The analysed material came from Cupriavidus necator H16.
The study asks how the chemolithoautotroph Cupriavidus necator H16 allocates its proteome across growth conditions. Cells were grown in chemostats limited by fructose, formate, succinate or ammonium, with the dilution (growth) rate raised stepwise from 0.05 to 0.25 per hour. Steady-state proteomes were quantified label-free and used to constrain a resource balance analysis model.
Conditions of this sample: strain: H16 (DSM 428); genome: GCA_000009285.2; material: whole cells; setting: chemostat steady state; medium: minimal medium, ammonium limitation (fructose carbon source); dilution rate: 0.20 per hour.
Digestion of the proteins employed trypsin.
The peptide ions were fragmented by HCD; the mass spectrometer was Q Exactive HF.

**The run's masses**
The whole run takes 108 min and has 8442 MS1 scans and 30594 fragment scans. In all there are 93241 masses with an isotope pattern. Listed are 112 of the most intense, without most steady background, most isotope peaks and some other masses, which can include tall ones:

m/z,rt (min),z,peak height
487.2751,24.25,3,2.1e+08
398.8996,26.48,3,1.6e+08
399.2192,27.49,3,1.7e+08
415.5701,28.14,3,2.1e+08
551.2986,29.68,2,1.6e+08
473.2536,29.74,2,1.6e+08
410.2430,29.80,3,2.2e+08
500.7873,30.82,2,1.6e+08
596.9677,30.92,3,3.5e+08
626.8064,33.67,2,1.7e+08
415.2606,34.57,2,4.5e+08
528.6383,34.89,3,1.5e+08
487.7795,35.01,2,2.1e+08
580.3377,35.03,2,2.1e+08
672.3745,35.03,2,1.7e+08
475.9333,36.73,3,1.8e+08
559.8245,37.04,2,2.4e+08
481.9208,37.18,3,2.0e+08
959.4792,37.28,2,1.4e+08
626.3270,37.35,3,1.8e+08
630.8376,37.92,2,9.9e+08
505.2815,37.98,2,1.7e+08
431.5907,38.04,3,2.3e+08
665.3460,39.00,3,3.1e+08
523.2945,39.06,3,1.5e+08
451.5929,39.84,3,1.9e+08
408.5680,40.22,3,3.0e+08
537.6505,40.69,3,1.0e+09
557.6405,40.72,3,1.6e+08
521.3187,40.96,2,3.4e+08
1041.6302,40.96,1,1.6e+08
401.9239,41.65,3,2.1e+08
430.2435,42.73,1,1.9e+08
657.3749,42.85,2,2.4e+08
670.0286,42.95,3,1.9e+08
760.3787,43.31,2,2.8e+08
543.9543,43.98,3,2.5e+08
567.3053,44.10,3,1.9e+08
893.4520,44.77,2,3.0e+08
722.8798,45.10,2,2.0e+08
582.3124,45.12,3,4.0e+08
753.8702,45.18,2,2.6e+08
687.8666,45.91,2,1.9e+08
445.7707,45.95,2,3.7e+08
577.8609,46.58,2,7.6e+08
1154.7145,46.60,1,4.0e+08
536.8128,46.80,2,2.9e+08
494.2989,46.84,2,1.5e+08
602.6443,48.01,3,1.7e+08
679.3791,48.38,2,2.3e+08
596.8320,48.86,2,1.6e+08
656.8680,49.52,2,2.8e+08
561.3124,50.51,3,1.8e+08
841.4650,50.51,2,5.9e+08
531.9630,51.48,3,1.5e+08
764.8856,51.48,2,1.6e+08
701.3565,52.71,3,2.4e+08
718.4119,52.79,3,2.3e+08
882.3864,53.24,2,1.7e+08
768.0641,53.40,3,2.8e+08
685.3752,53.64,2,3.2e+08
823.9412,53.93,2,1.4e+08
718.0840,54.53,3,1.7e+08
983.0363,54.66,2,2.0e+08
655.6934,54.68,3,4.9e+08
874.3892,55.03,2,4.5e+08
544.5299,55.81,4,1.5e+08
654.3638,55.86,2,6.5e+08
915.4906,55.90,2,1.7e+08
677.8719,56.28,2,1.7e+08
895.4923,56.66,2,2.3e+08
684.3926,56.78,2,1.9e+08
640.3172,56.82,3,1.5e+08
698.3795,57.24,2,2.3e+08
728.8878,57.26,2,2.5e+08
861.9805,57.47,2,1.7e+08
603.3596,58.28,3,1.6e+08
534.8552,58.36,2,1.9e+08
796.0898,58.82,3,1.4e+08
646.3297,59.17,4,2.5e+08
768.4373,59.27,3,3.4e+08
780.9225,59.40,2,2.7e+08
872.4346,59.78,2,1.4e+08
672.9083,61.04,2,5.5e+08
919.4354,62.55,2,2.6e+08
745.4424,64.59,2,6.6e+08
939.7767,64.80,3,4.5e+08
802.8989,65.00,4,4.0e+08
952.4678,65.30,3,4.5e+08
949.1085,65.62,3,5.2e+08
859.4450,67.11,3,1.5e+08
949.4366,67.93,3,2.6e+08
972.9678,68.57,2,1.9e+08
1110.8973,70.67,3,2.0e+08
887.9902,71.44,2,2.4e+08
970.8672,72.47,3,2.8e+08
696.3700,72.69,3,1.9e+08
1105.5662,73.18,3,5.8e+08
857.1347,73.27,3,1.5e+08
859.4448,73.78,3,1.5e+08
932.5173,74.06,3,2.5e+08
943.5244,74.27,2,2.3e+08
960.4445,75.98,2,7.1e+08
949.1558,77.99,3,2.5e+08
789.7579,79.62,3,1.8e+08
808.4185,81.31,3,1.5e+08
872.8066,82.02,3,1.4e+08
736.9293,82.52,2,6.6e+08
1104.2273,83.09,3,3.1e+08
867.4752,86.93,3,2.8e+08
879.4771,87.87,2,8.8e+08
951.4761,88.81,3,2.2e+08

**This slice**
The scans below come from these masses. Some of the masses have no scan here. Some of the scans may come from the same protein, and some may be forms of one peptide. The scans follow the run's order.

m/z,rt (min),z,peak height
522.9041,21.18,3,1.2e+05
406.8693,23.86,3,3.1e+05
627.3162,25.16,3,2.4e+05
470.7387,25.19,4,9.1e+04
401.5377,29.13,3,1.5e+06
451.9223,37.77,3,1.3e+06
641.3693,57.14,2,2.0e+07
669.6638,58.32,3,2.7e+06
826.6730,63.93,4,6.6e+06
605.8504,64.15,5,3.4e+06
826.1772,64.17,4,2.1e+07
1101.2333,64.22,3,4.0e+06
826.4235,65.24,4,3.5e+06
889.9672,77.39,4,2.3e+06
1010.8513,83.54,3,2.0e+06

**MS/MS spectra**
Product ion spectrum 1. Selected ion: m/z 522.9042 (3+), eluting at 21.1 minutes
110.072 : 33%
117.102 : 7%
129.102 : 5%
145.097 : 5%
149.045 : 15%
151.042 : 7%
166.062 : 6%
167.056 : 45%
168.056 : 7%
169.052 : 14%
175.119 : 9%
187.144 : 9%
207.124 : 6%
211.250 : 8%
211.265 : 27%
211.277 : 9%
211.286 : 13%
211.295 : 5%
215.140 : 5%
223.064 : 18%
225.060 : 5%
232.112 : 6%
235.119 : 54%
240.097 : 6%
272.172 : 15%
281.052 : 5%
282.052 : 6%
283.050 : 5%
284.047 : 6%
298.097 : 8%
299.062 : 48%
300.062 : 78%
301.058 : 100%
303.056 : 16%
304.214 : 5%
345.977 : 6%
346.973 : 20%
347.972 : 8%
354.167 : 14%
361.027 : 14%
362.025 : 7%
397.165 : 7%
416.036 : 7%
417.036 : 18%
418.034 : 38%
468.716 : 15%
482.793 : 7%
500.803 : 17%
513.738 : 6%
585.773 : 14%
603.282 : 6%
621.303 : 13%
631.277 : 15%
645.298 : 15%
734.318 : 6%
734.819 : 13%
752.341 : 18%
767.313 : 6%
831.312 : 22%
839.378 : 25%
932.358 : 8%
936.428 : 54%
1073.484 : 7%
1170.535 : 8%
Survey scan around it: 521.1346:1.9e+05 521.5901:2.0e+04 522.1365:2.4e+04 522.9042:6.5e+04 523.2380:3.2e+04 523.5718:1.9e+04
Best match: VC[Carbamidomethyl]HPHPSMSEVMR [very strong, 99%]
Assigned peaks: 175.12 y1 +R; 621.30 y5; 752.34 y6 +M; 839.38 y7 +S; 936.43 y8 +P; 468.72 y8++; 1073.48 y9 +H; 1170.54 y10 +P; 585.77 y10++; 734.32 y12++ +C[Carbamidomethyl]H; 397.17 b3 +VC[Carbamidomethyl]H; 631.28 b5 +PH; 645.30 y11-H2O++; 232.11 a2; 603.28 a5; 110.07 imm H

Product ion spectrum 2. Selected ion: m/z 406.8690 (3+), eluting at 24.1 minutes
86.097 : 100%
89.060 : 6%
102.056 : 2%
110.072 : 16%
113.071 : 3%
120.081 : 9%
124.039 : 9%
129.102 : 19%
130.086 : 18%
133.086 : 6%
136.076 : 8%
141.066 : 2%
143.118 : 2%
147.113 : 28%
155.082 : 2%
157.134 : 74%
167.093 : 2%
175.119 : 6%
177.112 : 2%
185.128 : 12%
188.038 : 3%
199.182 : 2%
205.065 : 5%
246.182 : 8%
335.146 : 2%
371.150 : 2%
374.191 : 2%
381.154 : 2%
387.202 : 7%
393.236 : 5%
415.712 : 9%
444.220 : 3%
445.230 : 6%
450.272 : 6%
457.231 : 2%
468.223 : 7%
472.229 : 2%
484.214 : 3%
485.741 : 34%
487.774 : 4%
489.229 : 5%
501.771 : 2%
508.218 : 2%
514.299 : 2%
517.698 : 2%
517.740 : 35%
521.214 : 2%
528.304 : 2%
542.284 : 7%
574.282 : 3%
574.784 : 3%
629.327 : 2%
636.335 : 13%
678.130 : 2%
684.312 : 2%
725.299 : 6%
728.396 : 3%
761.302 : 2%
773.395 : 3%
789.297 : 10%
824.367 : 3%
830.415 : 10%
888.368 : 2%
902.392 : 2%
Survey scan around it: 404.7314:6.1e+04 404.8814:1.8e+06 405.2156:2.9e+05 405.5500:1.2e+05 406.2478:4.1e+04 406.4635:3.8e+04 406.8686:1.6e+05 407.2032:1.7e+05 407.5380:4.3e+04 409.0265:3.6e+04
Best match: ALGM[Oxidation]GHADGFVK [very strong, 99%]
Assigned peaks: 147.11 y1 +K; 246.18 y2 +V; 450.27 y4 +GF; 636.34 y6 +AD; 773.40 y7 +H; 387.20 y7++; 830.42 y8 +G; 415.71 y8++; 489.23 y9++ +M[Oxidation]; 517.74 y10++ +G; 574.28 y11++ +L; 185.13 b2 +AL; 129.10 y1-H2O; 130.09 y1-NH3; 457.23 y9-CH4SO++; 485.74 y10-CH4SO++; 542.28 y11-CH4SO++; 157.13 a2; 205.07 internal GM[Oxidation]; 381.15 internal GHAD; 86.10 imm L/I; 110.07 imm H; 120.08 imm F; 574.78 y11++ isotope
Looks chimeric with: RVHVVDELPR/3 at m/z 407.23, with 175.12 y1; 393.24 b3; 514.30 y4; 629.33 y5; 728.40 y6

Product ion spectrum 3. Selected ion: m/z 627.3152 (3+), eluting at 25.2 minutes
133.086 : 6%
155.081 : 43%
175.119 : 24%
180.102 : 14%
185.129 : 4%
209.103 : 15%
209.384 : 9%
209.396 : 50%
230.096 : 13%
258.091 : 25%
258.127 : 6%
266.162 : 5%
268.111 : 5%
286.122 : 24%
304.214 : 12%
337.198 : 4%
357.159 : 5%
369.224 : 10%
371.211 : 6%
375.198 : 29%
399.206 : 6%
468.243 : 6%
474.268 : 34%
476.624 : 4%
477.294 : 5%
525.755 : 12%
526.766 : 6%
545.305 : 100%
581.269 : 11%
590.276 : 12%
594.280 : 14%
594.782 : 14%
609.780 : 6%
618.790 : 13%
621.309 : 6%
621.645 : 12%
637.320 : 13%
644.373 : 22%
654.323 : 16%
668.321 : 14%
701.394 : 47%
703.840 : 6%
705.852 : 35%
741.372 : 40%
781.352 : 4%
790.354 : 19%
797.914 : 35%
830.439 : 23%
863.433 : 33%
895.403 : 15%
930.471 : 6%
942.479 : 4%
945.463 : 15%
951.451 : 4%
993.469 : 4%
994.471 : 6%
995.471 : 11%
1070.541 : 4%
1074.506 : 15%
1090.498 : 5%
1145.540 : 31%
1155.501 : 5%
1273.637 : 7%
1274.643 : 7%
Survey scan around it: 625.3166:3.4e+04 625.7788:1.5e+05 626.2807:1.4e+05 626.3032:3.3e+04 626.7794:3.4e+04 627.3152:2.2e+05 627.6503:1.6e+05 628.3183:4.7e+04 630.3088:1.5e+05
Best match: GPMLAHKAEDEGVAVAER [very strong, 99%]
Assigned peaks: 175.12 y1 +R; 375.20 y3 +AE; 474.27 y4 +V; 545.31 y5 +A; 644.37 y6 +V; 701.39 y7 +G; 830.44 y8 +E; 945.46 y9 +D; 1074.51 y10 +E; 1145.54 y11 +A; 1273.64 y12 +K; 637.32 y12++; 705.85 y13++ +H; 741.37 y14++ +A; 797.91 y15++ +L; 863.43 y16++ +M; 155.08 b2 +GP; 286.12 b3 +M; 399.21 b4 +L; 468.24 b9++; 525.76 b10++ +D; 590.28 b11++ +E; 618.79 b12++ +G; 668.32 b13++ +V; 703.84 b14++ +A; 268.11 b3-H2O; 581.27 b11-H2O++; 609.78 b12-H2O++; 258.13 a3; 371.21 a4; 621.31 precursor-H2O+++; 621.65 precursor-NH3+++; 185.13 internal LA; 209.10 internal AH; 266.16 internal HK; 337.20 internal AHK; 1274.64 y12 isotope

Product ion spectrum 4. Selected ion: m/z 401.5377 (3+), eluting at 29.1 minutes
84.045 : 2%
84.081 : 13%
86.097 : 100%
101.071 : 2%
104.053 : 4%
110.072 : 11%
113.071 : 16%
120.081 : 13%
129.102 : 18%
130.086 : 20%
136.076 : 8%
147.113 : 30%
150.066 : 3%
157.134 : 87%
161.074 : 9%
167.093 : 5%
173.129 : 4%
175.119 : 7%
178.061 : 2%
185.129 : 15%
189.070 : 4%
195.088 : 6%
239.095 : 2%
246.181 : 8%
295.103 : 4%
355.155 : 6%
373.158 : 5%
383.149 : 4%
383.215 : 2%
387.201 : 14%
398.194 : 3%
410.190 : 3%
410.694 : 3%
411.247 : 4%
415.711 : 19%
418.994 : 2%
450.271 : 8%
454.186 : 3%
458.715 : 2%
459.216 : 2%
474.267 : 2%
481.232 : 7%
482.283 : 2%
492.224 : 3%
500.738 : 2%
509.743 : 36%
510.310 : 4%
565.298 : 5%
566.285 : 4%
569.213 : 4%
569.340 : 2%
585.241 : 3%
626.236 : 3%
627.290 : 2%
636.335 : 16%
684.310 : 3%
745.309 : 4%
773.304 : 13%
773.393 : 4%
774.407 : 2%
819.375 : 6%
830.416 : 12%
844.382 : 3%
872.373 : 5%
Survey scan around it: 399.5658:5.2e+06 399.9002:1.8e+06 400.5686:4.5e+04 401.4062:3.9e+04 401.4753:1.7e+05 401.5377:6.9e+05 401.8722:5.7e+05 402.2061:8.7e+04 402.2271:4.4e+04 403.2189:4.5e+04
Against scan 2, the neutral mass is about 15.99 Da lighter. Shared peaks include scan 2's y1, y2, y4, y6, y7, y7++, y8 and y8++. Shifted by that mass, divided by the ion's charge: scan 2's y9++ to 481.23, y10++ to 509.74, y11++ to 566.29.
Best match: ALGMGHADGFVK [very strong, 99%]
Assigned peaks: 147.11 y1 +K; 246.18 y2 +V; 450.27 y4 +GF; 565.30 y5 +D; 636.34 y6 +A; 773.39 y7 +H; 387.20 y7++; 830.42 y8 +G; 415.71 y8++; 481.23 y9++ +M; 509.74 y10++ +G; 566.29 y11++ +L; 185.13 b2 +AL; 129.10 y1-H2O; 130.09 y1-NH3; 500.74 y10-H2O++; 157.13 a2; 161.07 internal GM-CO; 167.09 internal GH-CO; 189.07 internal GM; 195.09 internal GH; 383.15 internal GMGH; 84.08 imm K-NH3; 86.10 imm L/I; 104.05 imm M; 110.07 imm H; 120.08 imm F

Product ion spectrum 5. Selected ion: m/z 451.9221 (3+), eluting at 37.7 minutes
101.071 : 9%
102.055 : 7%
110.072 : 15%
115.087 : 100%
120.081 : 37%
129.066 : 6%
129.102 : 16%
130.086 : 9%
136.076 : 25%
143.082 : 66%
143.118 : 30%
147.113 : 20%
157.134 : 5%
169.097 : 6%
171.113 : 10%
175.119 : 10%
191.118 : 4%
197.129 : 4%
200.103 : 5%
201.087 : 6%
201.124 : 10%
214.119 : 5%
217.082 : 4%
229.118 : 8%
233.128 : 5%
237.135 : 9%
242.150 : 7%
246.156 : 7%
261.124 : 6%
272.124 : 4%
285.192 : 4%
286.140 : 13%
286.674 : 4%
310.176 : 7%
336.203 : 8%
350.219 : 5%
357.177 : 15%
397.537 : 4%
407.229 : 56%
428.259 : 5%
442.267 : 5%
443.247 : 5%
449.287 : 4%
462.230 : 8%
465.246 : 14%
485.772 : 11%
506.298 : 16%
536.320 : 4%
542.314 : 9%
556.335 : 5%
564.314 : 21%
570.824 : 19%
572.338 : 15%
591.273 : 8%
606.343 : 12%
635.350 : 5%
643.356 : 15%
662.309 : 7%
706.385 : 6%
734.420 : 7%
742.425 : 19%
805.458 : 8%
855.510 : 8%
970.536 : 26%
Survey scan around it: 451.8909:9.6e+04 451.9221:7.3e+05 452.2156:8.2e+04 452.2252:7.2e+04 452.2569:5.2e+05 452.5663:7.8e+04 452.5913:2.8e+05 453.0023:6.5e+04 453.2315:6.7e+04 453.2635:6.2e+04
Best match: AAAGIDIVHVPYK [very strong, 99%]
Assigned peaks: 147.11 y1 +K; 310.18 y2 +Y; 407.23 y3 +P; 506.30 y4 +V; 643.36 y5 +H; 742.43 y6 +V; 855.51 y7 +I; 428.26 y7++; 970.54 y8 +D; 485.77 y8++; 542.31 y9++ +I; 570.82 y10++ +G; 606.34 y11++ +A; 143.08 b2 +AA; 214.12 b3 +A; 129.10 y1-H2O; 130.09 y1-NH3; 115.09 a2; 101.07 internal AG-CO; 129.07 internal AG; 143.12 internal GI-CO; 171.11 internal GI; 197.13 internal VP; 200.10 internal AAG; 201.12 internal ID-CO; 229.12 internal ID; 233.13 internal PY-CO; 237.14 internal VH; 242.15 internal AGI; 261.12 internal PY; 286.14 internal GID; 336.20 internal VHV; 350.22 internal IVH; 357.18 internal AGID; 449.29 internal IVHV; 465.25 internal DIVH; 110.07 imm H; 136.08 imm Y

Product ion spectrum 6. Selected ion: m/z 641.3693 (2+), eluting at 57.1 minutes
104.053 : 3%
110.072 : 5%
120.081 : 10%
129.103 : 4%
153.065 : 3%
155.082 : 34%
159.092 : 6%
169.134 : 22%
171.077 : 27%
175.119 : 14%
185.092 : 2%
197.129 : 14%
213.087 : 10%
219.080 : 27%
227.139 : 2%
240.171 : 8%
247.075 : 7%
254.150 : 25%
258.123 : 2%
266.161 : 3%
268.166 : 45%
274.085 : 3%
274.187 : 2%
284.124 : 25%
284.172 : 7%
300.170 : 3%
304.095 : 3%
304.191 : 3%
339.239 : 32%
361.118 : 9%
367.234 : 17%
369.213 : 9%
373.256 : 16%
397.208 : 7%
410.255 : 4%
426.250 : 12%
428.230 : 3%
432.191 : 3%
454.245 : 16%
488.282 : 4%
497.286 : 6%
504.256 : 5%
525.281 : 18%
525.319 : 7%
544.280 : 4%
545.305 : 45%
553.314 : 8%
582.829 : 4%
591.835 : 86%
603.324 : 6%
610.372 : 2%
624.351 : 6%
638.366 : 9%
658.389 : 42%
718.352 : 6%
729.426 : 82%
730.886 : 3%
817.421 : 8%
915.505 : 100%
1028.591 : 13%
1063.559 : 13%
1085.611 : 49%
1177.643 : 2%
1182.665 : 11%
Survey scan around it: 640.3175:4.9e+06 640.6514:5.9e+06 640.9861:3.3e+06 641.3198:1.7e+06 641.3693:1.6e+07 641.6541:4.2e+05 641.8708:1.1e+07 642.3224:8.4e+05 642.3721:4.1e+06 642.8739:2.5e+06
Best match: VPGLWAIGDVVR [very strong, 99%]
Assigned peaks: 175.12 y1 +R; 274.19 y2 +V; 373.26 y3 +V; 488.28 y4 +D; 545.31 y5 +G; 658.39 y6 +I; 729.43 y7 +A; 915.51 y8 +W; 1028.59 y9 +L; 1085.61 y10 +G; 1182.67 y11 +P; 591.84 y11++; 197.13 b2 +VP; 254.15 b3 +G; 367.23 b4 +L; 553.31 b5 +W; 624.35 b6 +A; 582.83 y11-H2O++; 169.13 a2; 339.24 a4; 525.32 a5; 155.08 internal PG; 258.12 internal WA; 268.17 internal PGL; 300.17 internal LW; 428.23 internal GLWA; 454.25 internal PGLW; 525.28 internal PGLWA; 638.37 internal PGLWAI; 159.09 imm W
Looks chimeric with: DMGGVPDAIFVVDVGYHK/3 at m/z 640.32, with 247.08 b2; 284.17 y2; 304.10 b3; 361.12 b4; 504.26 y4; 603.32 y5; 718.35 y6; 817.42 y7; 1063.56 y9

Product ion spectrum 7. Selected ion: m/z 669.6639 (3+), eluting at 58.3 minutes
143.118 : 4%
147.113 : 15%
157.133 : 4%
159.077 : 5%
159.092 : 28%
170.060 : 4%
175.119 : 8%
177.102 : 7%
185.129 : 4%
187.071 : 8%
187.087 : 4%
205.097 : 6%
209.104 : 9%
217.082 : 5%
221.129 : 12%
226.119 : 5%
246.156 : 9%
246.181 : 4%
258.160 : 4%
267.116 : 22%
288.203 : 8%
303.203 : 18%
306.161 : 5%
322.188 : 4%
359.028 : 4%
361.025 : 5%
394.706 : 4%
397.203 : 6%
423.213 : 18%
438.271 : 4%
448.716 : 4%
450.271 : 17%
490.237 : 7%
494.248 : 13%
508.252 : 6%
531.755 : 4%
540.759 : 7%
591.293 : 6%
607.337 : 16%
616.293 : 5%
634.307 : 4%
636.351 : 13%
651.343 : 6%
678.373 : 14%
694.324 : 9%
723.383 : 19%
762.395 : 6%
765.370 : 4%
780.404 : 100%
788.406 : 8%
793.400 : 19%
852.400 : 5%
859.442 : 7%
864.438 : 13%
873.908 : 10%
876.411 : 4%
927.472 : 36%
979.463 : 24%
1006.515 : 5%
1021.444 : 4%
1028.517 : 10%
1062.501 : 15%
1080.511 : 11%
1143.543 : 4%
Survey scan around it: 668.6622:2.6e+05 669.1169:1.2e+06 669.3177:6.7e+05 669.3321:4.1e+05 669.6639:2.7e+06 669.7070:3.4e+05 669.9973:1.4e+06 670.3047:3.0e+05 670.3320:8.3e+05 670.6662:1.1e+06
Best match: VWHALADADTFGSWFGVK [very strong, 99%]
Assigned peaks: 147.11 y1 +K; 246.18 y2 +V; 303.20 y3 +G; 450.27 y4 +F; 636.35 y5 +W; 723.38 y6 +S; 780.40 y7 +G; 927.47 y8 +F; 1028.52 y9 +T; 1143.54 y10 +D; 423.21 b3 +VWH; 494.25 b4 +A; 607.34 b5 +L; 678.37 b6 +A; 793.40 b7 +D; 397.20 b7++; 864.44 b8 +A; 979.46 b9 +D; 490.24 b9++; 1080.51 b10 +T; 540.76 b10++; 762.40 y7-H2O; 1062.50 b10-H2O; 531.76 b10-H2O++; 258.16 a2; 157.13 internal AL-CO; 159.08 internal AD-CO; 177.10 internal FG-CO; 185.13 internal AL; 187.07 internal AD; 205.10 internal FG; 209.10 internal HA; 217.08 internal DT; 322.19 internal HAL; 159.09 imm W

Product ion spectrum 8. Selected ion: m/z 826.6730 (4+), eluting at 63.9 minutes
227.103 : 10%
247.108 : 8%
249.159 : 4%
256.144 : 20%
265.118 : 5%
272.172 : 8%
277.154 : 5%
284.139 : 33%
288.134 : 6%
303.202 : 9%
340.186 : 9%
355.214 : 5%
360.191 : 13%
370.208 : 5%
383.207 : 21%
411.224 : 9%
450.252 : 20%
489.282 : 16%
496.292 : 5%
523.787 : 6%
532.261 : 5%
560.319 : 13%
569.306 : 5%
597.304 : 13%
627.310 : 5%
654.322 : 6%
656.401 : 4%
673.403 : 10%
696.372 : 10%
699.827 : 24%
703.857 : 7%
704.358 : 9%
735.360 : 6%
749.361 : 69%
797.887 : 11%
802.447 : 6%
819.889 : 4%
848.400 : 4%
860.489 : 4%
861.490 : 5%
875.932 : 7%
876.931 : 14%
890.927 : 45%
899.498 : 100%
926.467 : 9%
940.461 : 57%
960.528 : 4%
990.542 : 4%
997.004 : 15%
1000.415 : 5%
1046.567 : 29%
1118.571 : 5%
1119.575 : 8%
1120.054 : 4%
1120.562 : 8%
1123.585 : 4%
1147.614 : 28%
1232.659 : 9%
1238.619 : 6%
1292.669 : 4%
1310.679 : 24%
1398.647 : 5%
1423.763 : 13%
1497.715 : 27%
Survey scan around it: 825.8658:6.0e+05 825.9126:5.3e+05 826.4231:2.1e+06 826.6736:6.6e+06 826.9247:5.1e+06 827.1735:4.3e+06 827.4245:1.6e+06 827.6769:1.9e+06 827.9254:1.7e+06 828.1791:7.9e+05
Best match: IAGQKPHIDYN[Deamidated]C[Carbamidomethyl]VPWVIYTFPEIAWVGK picked at isotope +1 [strong, 90%]
Assigned peaks: 303.20 y3 +VGK; 489.28 y4 +W; 560.32 y5 +A; 673.40 y6 +I; 802.45 y7 +E; 899.50 y8 +P; 450.25 y8++; 1046.57 y9 +F; 523.79 y9++; 1147.61 y10 +T; 1310.68 y11 +Y; 1423.76 y12 +I; 370.21 b4; 960.53 b9; 1123.59 b10 +Y; 1238.62 b11 +N[Deamidated]; 1398.65 b12 +C[Carbamidomethyl]; 699.83 b12++; 1497.72 b13 +V; 749.36 b13++; 797.89 b14++ +P; 532.26 b14+++; 890.93 b15++ +W; 940.46 b16++ +V; 627.31 b16+++; 997.00 b17++ +I; 1292.67 y11-H2O; 1120.05 b19-H2O++; 227.10 internal PE; 247.11 internal YT-H2O; 249.16 internal IY-CO; 256.14 internal PW-CO; 265.12 internal YT; 277.15 internal IY; 284.14 internal PW; 340.19 internal PEI; 383.21 internal VPW; 411.22 internal PEIA; 496.29 internal PWVI; 597.30 internal PEIAW; 696.37 internal PEIAWV; 1120.56 b19-H2O++ isotope

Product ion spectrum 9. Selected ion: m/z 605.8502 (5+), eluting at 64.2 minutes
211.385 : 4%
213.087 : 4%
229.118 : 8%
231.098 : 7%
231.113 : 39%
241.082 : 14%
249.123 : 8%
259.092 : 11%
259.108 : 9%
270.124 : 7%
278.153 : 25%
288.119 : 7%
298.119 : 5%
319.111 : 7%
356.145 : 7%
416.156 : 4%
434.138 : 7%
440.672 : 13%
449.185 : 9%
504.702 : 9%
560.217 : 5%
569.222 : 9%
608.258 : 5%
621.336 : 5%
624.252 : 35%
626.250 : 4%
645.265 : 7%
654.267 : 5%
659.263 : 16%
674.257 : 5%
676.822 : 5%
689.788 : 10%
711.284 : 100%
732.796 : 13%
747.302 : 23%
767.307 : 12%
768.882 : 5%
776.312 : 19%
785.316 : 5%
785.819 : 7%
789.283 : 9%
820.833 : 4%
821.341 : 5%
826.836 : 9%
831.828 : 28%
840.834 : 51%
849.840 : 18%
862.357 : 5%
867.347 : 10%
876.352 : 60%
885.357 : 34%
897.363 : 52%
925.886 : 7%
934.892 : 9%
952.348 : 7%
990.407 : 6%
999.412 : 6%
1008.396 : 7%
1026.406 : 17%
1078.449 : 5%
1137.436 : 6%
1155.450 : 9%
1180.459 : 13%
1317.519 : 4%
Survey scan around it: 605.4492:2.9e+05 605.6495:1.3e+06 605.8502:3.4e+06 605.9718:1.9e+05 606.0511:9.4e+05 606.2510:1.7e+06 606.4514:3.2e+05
Best match: unassigned

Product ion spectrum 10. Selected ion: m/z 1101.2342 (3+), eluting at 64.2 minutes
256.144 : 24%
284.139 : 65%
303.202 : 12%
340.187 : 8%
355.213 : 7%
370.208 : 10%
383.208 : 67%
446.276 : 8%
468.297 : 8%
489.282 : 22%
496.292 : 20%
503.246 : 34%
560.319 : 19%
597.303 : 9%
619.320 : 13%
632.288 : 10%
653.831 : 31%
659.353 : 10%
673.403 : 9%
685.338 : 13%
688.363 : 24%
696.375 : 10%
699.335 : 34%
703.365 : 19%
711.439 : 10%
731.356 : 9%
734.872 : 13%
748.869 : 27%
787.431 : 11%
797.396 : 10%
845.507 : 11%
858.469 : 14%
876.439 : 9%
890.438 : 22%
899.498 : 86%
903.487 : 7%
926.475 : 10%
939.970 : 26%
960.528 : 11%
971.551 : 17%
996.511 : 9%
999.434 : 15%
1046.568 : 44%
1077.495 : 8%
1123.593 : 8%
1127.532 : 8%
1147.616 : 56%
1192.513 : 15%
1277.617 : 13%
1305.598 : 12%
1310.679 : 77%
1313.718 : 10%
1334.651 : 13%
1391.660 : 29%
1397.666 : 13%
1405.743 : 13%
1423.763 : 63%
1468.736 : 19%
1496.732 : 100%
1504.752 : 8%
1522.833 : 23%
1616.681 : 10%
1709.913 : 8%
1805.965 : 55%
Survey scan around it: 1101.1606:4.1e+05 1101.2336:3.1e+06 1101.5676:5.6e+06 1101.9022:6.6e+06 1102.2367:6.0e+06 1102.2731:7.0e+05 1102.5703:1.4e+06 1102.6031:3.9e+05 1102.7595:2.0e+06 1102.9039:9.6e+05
Best match: IAGQKPHIDYNC[Carbamidomethyl]VPWVIYTFPEIAWVGK [very strong, 99%]
Assigned peaks: 303.20 y3 +VGK; 489.28 y4 +W; 560.32 y5 +A; 673.40 y6 +I; 899.50 y8 +PE; 1046.57 y9 +F; 1147.62 y10 +T; 1310.68 y11 +Y; 1423.76 y12 +I; 1522.83 y13 +V; 1805.97 y15 +PW; 903.49 y15++; 370.21 b4; 845.51 b8; 960.53 b9 +D; 1123.59 b10 +Y; 619.32 b11++ +N; 1397.67 b12 +C[Carbamidomethyl]; 699.34 b12++; 1496.73 b13 +V; 748.87 b13++; 797.40 b14++ +P; 890.44 b15++ +W; 939.97 b16++ +V; 996.51 b17++ +I; 1405.74 y12-H2O; 1468.74 a13; 256.14 internal PW-CO; 284.14 internal PW; 340.19 internal PEI; 383.21 internal VPW; 496.29 internal PWVI; 597.30 internal PEIAW; 659.35 internal PWVIY; 696.38 internal PEIAWV

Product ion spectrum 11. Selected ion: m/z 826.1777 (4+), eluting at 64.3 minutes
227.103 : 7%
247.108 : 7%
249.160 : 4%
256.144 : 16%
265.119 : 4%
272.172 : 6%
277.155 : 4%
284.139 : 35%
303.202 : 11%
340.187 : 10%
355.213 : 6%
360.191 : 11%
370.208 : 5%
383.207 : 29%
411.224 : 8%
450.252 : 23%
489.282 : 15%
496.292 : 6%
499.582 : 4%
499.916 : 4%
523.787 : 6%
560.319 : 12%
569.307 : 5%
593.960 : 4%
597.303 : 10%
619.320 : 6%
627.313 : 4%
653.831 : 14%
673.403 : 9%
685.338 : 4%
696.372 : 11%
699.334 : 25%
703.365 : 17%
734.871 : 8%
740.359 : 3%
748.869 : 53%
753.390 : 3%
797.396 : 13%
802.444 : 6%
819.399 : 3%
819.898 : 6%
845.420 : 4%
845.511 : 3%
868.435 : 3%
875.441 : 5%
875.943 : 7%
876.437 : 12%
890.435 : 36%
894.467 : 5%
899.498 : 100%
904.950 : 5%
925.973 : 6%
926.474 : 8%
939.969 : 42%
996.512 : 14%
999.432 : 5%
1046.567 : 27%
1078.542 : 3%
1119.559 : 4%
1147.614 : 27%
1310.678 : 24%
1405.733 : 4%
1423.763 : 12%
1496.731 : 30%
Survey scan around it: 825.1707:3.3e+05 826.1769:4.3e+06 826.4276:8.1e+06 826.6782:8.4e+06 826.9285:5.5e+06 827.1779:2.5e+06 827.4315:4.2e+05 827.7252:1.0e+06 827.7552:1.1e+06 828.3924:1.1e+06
Same neutral mass as scan 10, at another charge and at about the same time. Recurring here: that scan's y4, y5, y6, y8, y9, y10, y11 and y12.
Best match: IAGQKPHIDYNC[Carbamidomethyl]VPWVIYTFPEIAWVGK [very strong, 99%]
Assigned peaks: 303.20 y3 +VGK; 489.28 y4 +W; 560.32 y5 +A; 673.40 y6 +I; 802.44 y7 +E; 899.50 y8 +P; 450.25 y8++; 1046.57 y9 +F; 523.79 y9++; 1147.61 y10 +T; 1310.68 y11 +Y; 1423.76 y12 +I; 370.21 b4; 619.32 b11++; 699.33 b12++ +C[Carbamidomethyl]; 1496.73 b13 +V; 748.87 b13++; 499.58 b13+++; 797.40 b14++ +P; 890.44 b15++ +W; 593.96 b15+++; 939.97 b16++ +V; 996.51 b17++ +I; 740.36 b13-NH3++; 1119.56 b19-H2O++; 227.10 internal PE; 247.11 internal YT-H2O; 249.16 internal IY-CO; 256.14 internal PW-CO; 265.12 internal YT; 277.16 internal IY; 284.14 internal PW; 340.19 internal PEI; 383.21 internal VPW; 411.22 internal PEIA; 496.29 internal PWVI; 597.30 internal PEIAW; 696.37 internal PEIAWV; 499.92 b13+++ isotope

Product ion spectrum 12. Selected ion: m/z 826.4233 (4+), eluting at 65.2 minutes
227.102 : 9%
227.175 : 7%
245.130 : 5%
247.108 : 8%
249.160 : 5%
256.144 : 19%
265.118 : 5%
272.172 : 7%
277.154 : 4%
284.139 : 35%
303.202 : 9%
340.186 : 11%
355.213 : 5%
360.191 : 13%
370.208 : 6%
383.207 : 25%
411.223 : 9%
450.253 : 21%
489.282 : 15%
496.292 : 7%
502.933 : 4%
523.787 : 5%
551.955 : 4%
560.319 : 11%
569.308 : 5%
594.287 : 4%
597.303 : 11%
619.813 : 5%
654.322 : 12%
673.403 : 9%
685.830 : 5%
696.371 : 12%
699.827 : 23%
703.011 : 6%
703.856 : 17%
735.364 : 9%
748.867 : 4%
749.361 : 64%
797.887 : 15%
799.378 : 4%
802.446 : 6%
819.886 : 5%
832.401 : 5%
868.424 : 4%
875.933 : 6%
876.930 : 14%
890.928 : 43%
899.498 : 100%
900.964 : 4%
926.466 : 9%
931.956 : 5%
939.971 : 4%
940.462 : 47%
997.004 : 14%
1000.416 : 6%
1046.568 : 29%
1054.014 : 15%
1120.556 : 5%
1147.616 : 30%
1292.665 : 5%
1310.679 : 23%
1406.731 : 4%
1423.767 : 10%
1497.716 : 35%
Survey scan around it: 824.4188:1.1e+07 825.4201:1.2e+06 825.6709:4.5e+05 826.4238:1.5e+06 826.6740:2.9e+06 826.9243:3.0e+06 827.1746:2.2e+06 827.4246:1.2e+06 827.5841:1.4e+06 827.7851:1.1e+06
Relative to scan 11, this peptide measures about 0.98 Da heavier. Recurring here: that scan's y7, y8, y8++, y9, y9++, y10, y11 and y12. Shifted by that mass, divided by the ion's charge: that scan's b11++ to 619.81, b12++ to 699.83, b13 to 1497.72, b13++ to 749.36, b14++ to 797.89.
Best match: IAGQKPHIDYN[Deamidated]C[Carbamidomethyl]VPWVIYTFPEIAWVGK [strong, 90%]
Assigned peaks: 303.20 y3 +VGK; 489.28 y4 +W; 560.32 y5 +A; 673.40 y6 +I; 802.45 y7 +E; 899.50 y8 +P; 450.25 y8++; 1046.57 y9 +F; 523.79 y9++; 1147.62 y10 +T; 1310.68 y11 +Y; 1423.77 y12 +I; 370.21 b4; 619.81 b11++; 699.83 b12++ +C[Carbamidomethyl]; 1497.72 b13 +V; 749.36 b13++; 797.89 b14++ +P; 890.93 b15++ +W; 594.29 b15+++; 940.46 b16++ +V; 997.00 b17++ +I; 1292.67 y11-H2O; 1406.73 y12-NH3; 931.96 b16-NH3++; 1120.56 b19-NH3++; 227.10 internal PE; 245.13 internal FP; 247.11 internal YT-H2O; 249.16 internal IY-CO; 256.14 internal PW-CO; 265.12 internal YT; 277.15 internal IY; 284.14 internal PW; 340.19 internal PEI; 383.21 internal VPW; 411.22 internal PEIA; 496.29 internal PWVI; 597.30 internal PEIAW; 696.37 internal PEIAWV

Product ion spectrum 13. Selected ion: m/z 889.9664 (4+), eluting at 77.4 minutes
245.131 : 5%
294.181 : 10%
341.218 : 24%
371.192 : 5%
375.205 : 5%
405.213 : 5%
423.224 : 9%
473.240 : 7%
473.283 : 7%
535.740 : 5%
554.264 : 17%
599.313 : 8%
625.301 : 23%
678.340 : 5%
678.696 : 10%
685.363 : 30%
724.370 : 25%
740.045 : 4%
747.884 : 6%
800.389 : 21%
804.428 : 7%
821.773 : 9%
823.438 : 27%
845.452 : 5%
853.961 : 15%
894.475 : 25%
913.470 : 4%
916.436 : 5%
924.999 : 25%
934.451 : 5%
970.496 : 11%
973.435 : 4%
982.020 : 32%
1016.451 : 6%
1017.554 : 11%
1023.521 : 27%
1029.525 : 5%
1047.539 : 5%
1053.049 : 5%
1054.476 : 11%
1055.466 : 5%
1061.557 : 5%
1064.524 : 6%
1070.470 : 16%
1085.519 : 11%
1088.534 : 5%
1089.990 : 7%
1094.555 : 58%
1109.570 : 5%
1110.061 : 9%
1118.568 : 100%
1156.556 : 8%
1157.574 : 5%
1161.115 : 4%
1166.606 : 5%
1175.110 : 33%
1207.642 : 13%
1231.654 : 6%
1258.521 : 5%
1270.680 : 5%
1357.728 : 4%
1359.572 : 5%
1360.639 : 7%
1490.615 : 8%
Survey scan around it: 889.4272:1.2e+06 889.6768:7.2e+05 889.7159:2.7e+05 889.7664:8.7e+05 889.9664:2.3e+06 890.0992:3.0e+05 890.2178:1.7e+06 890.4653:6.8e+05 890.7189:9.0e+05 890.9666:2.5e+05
Best match: MLADAKTDEILGVHIVAANASDLIAEAVVAMEFK picked at isotope +1 [very strong, 99%]
Assigned peaks: 294.18 y2 +FK; 423.22 y3 +E; 554.26 y4 +M; 625.30 y5 +A; 724.37 y6 +V; 823.44 y7 +V; 894.48 y8 +A; 1023.52 y9 +E; 1094.56 y10 +A; 1207.64 y11 +I; 245.13 b2 +ML; 1088.53 b10; 747.88 b14++; 804.43 b15++ +I; 853.96 b16++ +V; 925.00 b18++ +AA; 982.02 b19++ +N; 678.70 b20+++ +A; 1118.57 b22++ +SD; 1175.11 b23++ +L; 1231.65 b24++ +I; 405.21 y3-H2O; 845.45 b16-NH3++; 1109.57 b22-H2O++; 1110.06 b22-NH3++; 1166.61 b23-NH3++; 341.22 internal AVVA; 371.19 internal LADA

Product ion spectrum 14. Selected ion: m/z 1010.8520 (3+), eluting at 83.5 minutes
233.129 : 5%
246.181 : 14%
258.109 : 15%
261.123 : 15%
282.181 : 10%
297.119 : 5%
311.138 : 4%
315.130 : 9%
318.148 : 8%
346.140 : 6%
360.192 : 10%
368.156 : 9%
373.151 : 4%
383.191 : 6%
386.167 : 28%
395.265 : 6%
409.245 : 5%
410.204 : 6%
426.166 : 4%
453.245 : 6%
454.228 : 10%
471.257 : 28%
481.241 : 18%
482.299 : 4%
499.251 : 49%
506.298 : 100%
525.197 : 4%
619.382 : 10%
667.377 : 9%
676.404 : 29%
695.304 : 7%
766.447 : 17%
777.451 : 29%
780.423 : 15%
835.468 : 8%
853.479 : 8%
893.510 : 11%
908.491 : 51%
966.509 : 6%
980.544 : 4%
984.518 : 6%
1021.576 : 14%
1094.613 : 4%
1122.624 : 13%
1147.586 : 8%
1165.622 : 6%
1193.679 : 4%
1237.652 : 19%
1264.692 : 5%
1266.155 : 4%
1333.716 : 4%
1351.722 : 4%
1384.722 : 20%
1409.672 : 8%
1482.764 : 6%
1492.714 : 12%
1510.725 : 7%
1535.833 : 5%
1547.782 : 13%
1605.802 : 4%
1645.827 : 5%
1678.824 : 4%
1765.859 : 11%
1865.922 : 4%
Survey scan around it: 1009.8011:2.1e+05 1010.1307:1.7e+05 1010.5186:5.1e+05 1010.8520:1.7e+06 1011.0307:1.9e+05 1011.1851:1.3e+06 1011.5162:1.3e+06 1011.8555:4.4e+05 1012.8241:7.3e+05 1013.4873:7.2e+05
Best match: GAGEAIPALLSGQVSMYFDTIMTGLPYVK picked at isotope +1 [very strong, 99%]
Assigned peaks: 246.18 y2 +VK; 409.25 y3 +Y; 506.30 y4 +P; 619.38 y5 +L; 676.40 y6 +G; 777.45 y7 +T; 908.49 y8 +M; 1021.58 y9 +I; 1122.62 y10 +T; 1237.65 y11 +D; 1384.72 y12 +F; 1547.78 y13 +Y; 1678.82 y14 +M; 1765.86 y15 +S; 1266.16 y23++; 315.13 b4; 386.17 b5 +A; 499.25 b6 +I; 780.42 b9 +PAL; 893.51 b10 +L; 980.54 b11 +S; 1165.62 b13 +GQ; 1264.69 b14 +V; 1351.72 b15 +S; 1482.76 b16 +M; 1645.83 b17 +Y; 297.12 b4-H2O; 368.16 b5-H2O; 481.24 b6-H2O; 1333.72 b15-H2O; 471.26 a6; 233.13 internal PY-CO; 258.11 internal AGE; 261.12 internal PY; 282.18 internal AIP; 311.14 internal YF; 318.15 internal VSM; 360.19 internal PYV; 395.27 internal IPAL; 426.17 internal YFD; 482.30 internal PALLS

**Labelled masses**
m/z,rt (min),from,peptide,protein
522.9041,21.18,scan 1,VC[Carbamidomethyl]HPHPSMSEVMR,odhL
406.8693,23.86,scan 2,ALGM[Oxidation]GHADGFVK,odhL
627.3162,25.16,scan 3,GPMLAHKAEDEGVAVAER,odhL
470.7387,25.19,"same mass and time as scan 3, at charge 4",GPMLAHKAEDEGVAVAER,odhL
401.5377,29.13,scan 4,ALGMGHADGFVK,odhL
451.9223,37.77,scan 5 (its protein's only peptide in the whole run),AAAGIDIVHVPYK,Probable extra-cytoplasmic solute receptor (Q0K2K0) (rests on one peptide)
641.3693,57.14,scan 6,VPGLWAIGDVVR,odhL
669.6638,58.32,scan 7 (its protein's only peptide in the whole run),VWHALADADTFGSWFGVK,Vanillate O-demethylase oxidoreductase VanB (Q0JZA6) (rests on one peptide)
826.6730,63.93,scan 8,IAGQKPHIDYN[Deamidated]C[Carbamidomethyl]VPWVIYTFPEIAWVGK picked at isotope +1,odhL
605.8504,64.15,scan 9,unknown,-
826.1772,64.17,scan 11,IAGQKPHIDYNC[Carbamidomethyl]VPWVIYTFPEIAWVGK,odhL
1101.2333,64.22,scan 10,IAGQKPHIDYNC[Carbamidomethyl]VPWVIYTFPEIAWVGK,odhL
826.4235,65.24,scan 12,IAGQKPHIDYN[Deamidated]C[Carbamidomethyl]VPWVIYTFPEIAWVGK,odhL
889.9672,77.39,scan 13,MLADAKTDEILGVHIVAANASDLIAEAVVAMEFK picked at isotope +1,odhL
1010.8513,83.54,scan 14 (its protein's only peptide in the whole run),GAGEAIPALLSGQVSMYFDTIMTGLPYVK picked at isotope +1,Probable extra-cytoplasmic solute receptor (Q0K2K0) (rests on one peptide)

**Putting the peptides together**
- Scans 1, 2, 3, 4, 6, 8, 10, 11, 12 and 13: 6 peptides of Dihydrolipoyl dehydrogenase (odhL, P52992). These scans cover residues 313-370, 395-440 and 449-461 of its 474 residues.
- Scans 5 and 14: 2 peptides of Probable extra-cytoplasmic solute receptor (H16_B0983, Q0K2K0). These scans cover residues 175-216 of its 325 residues.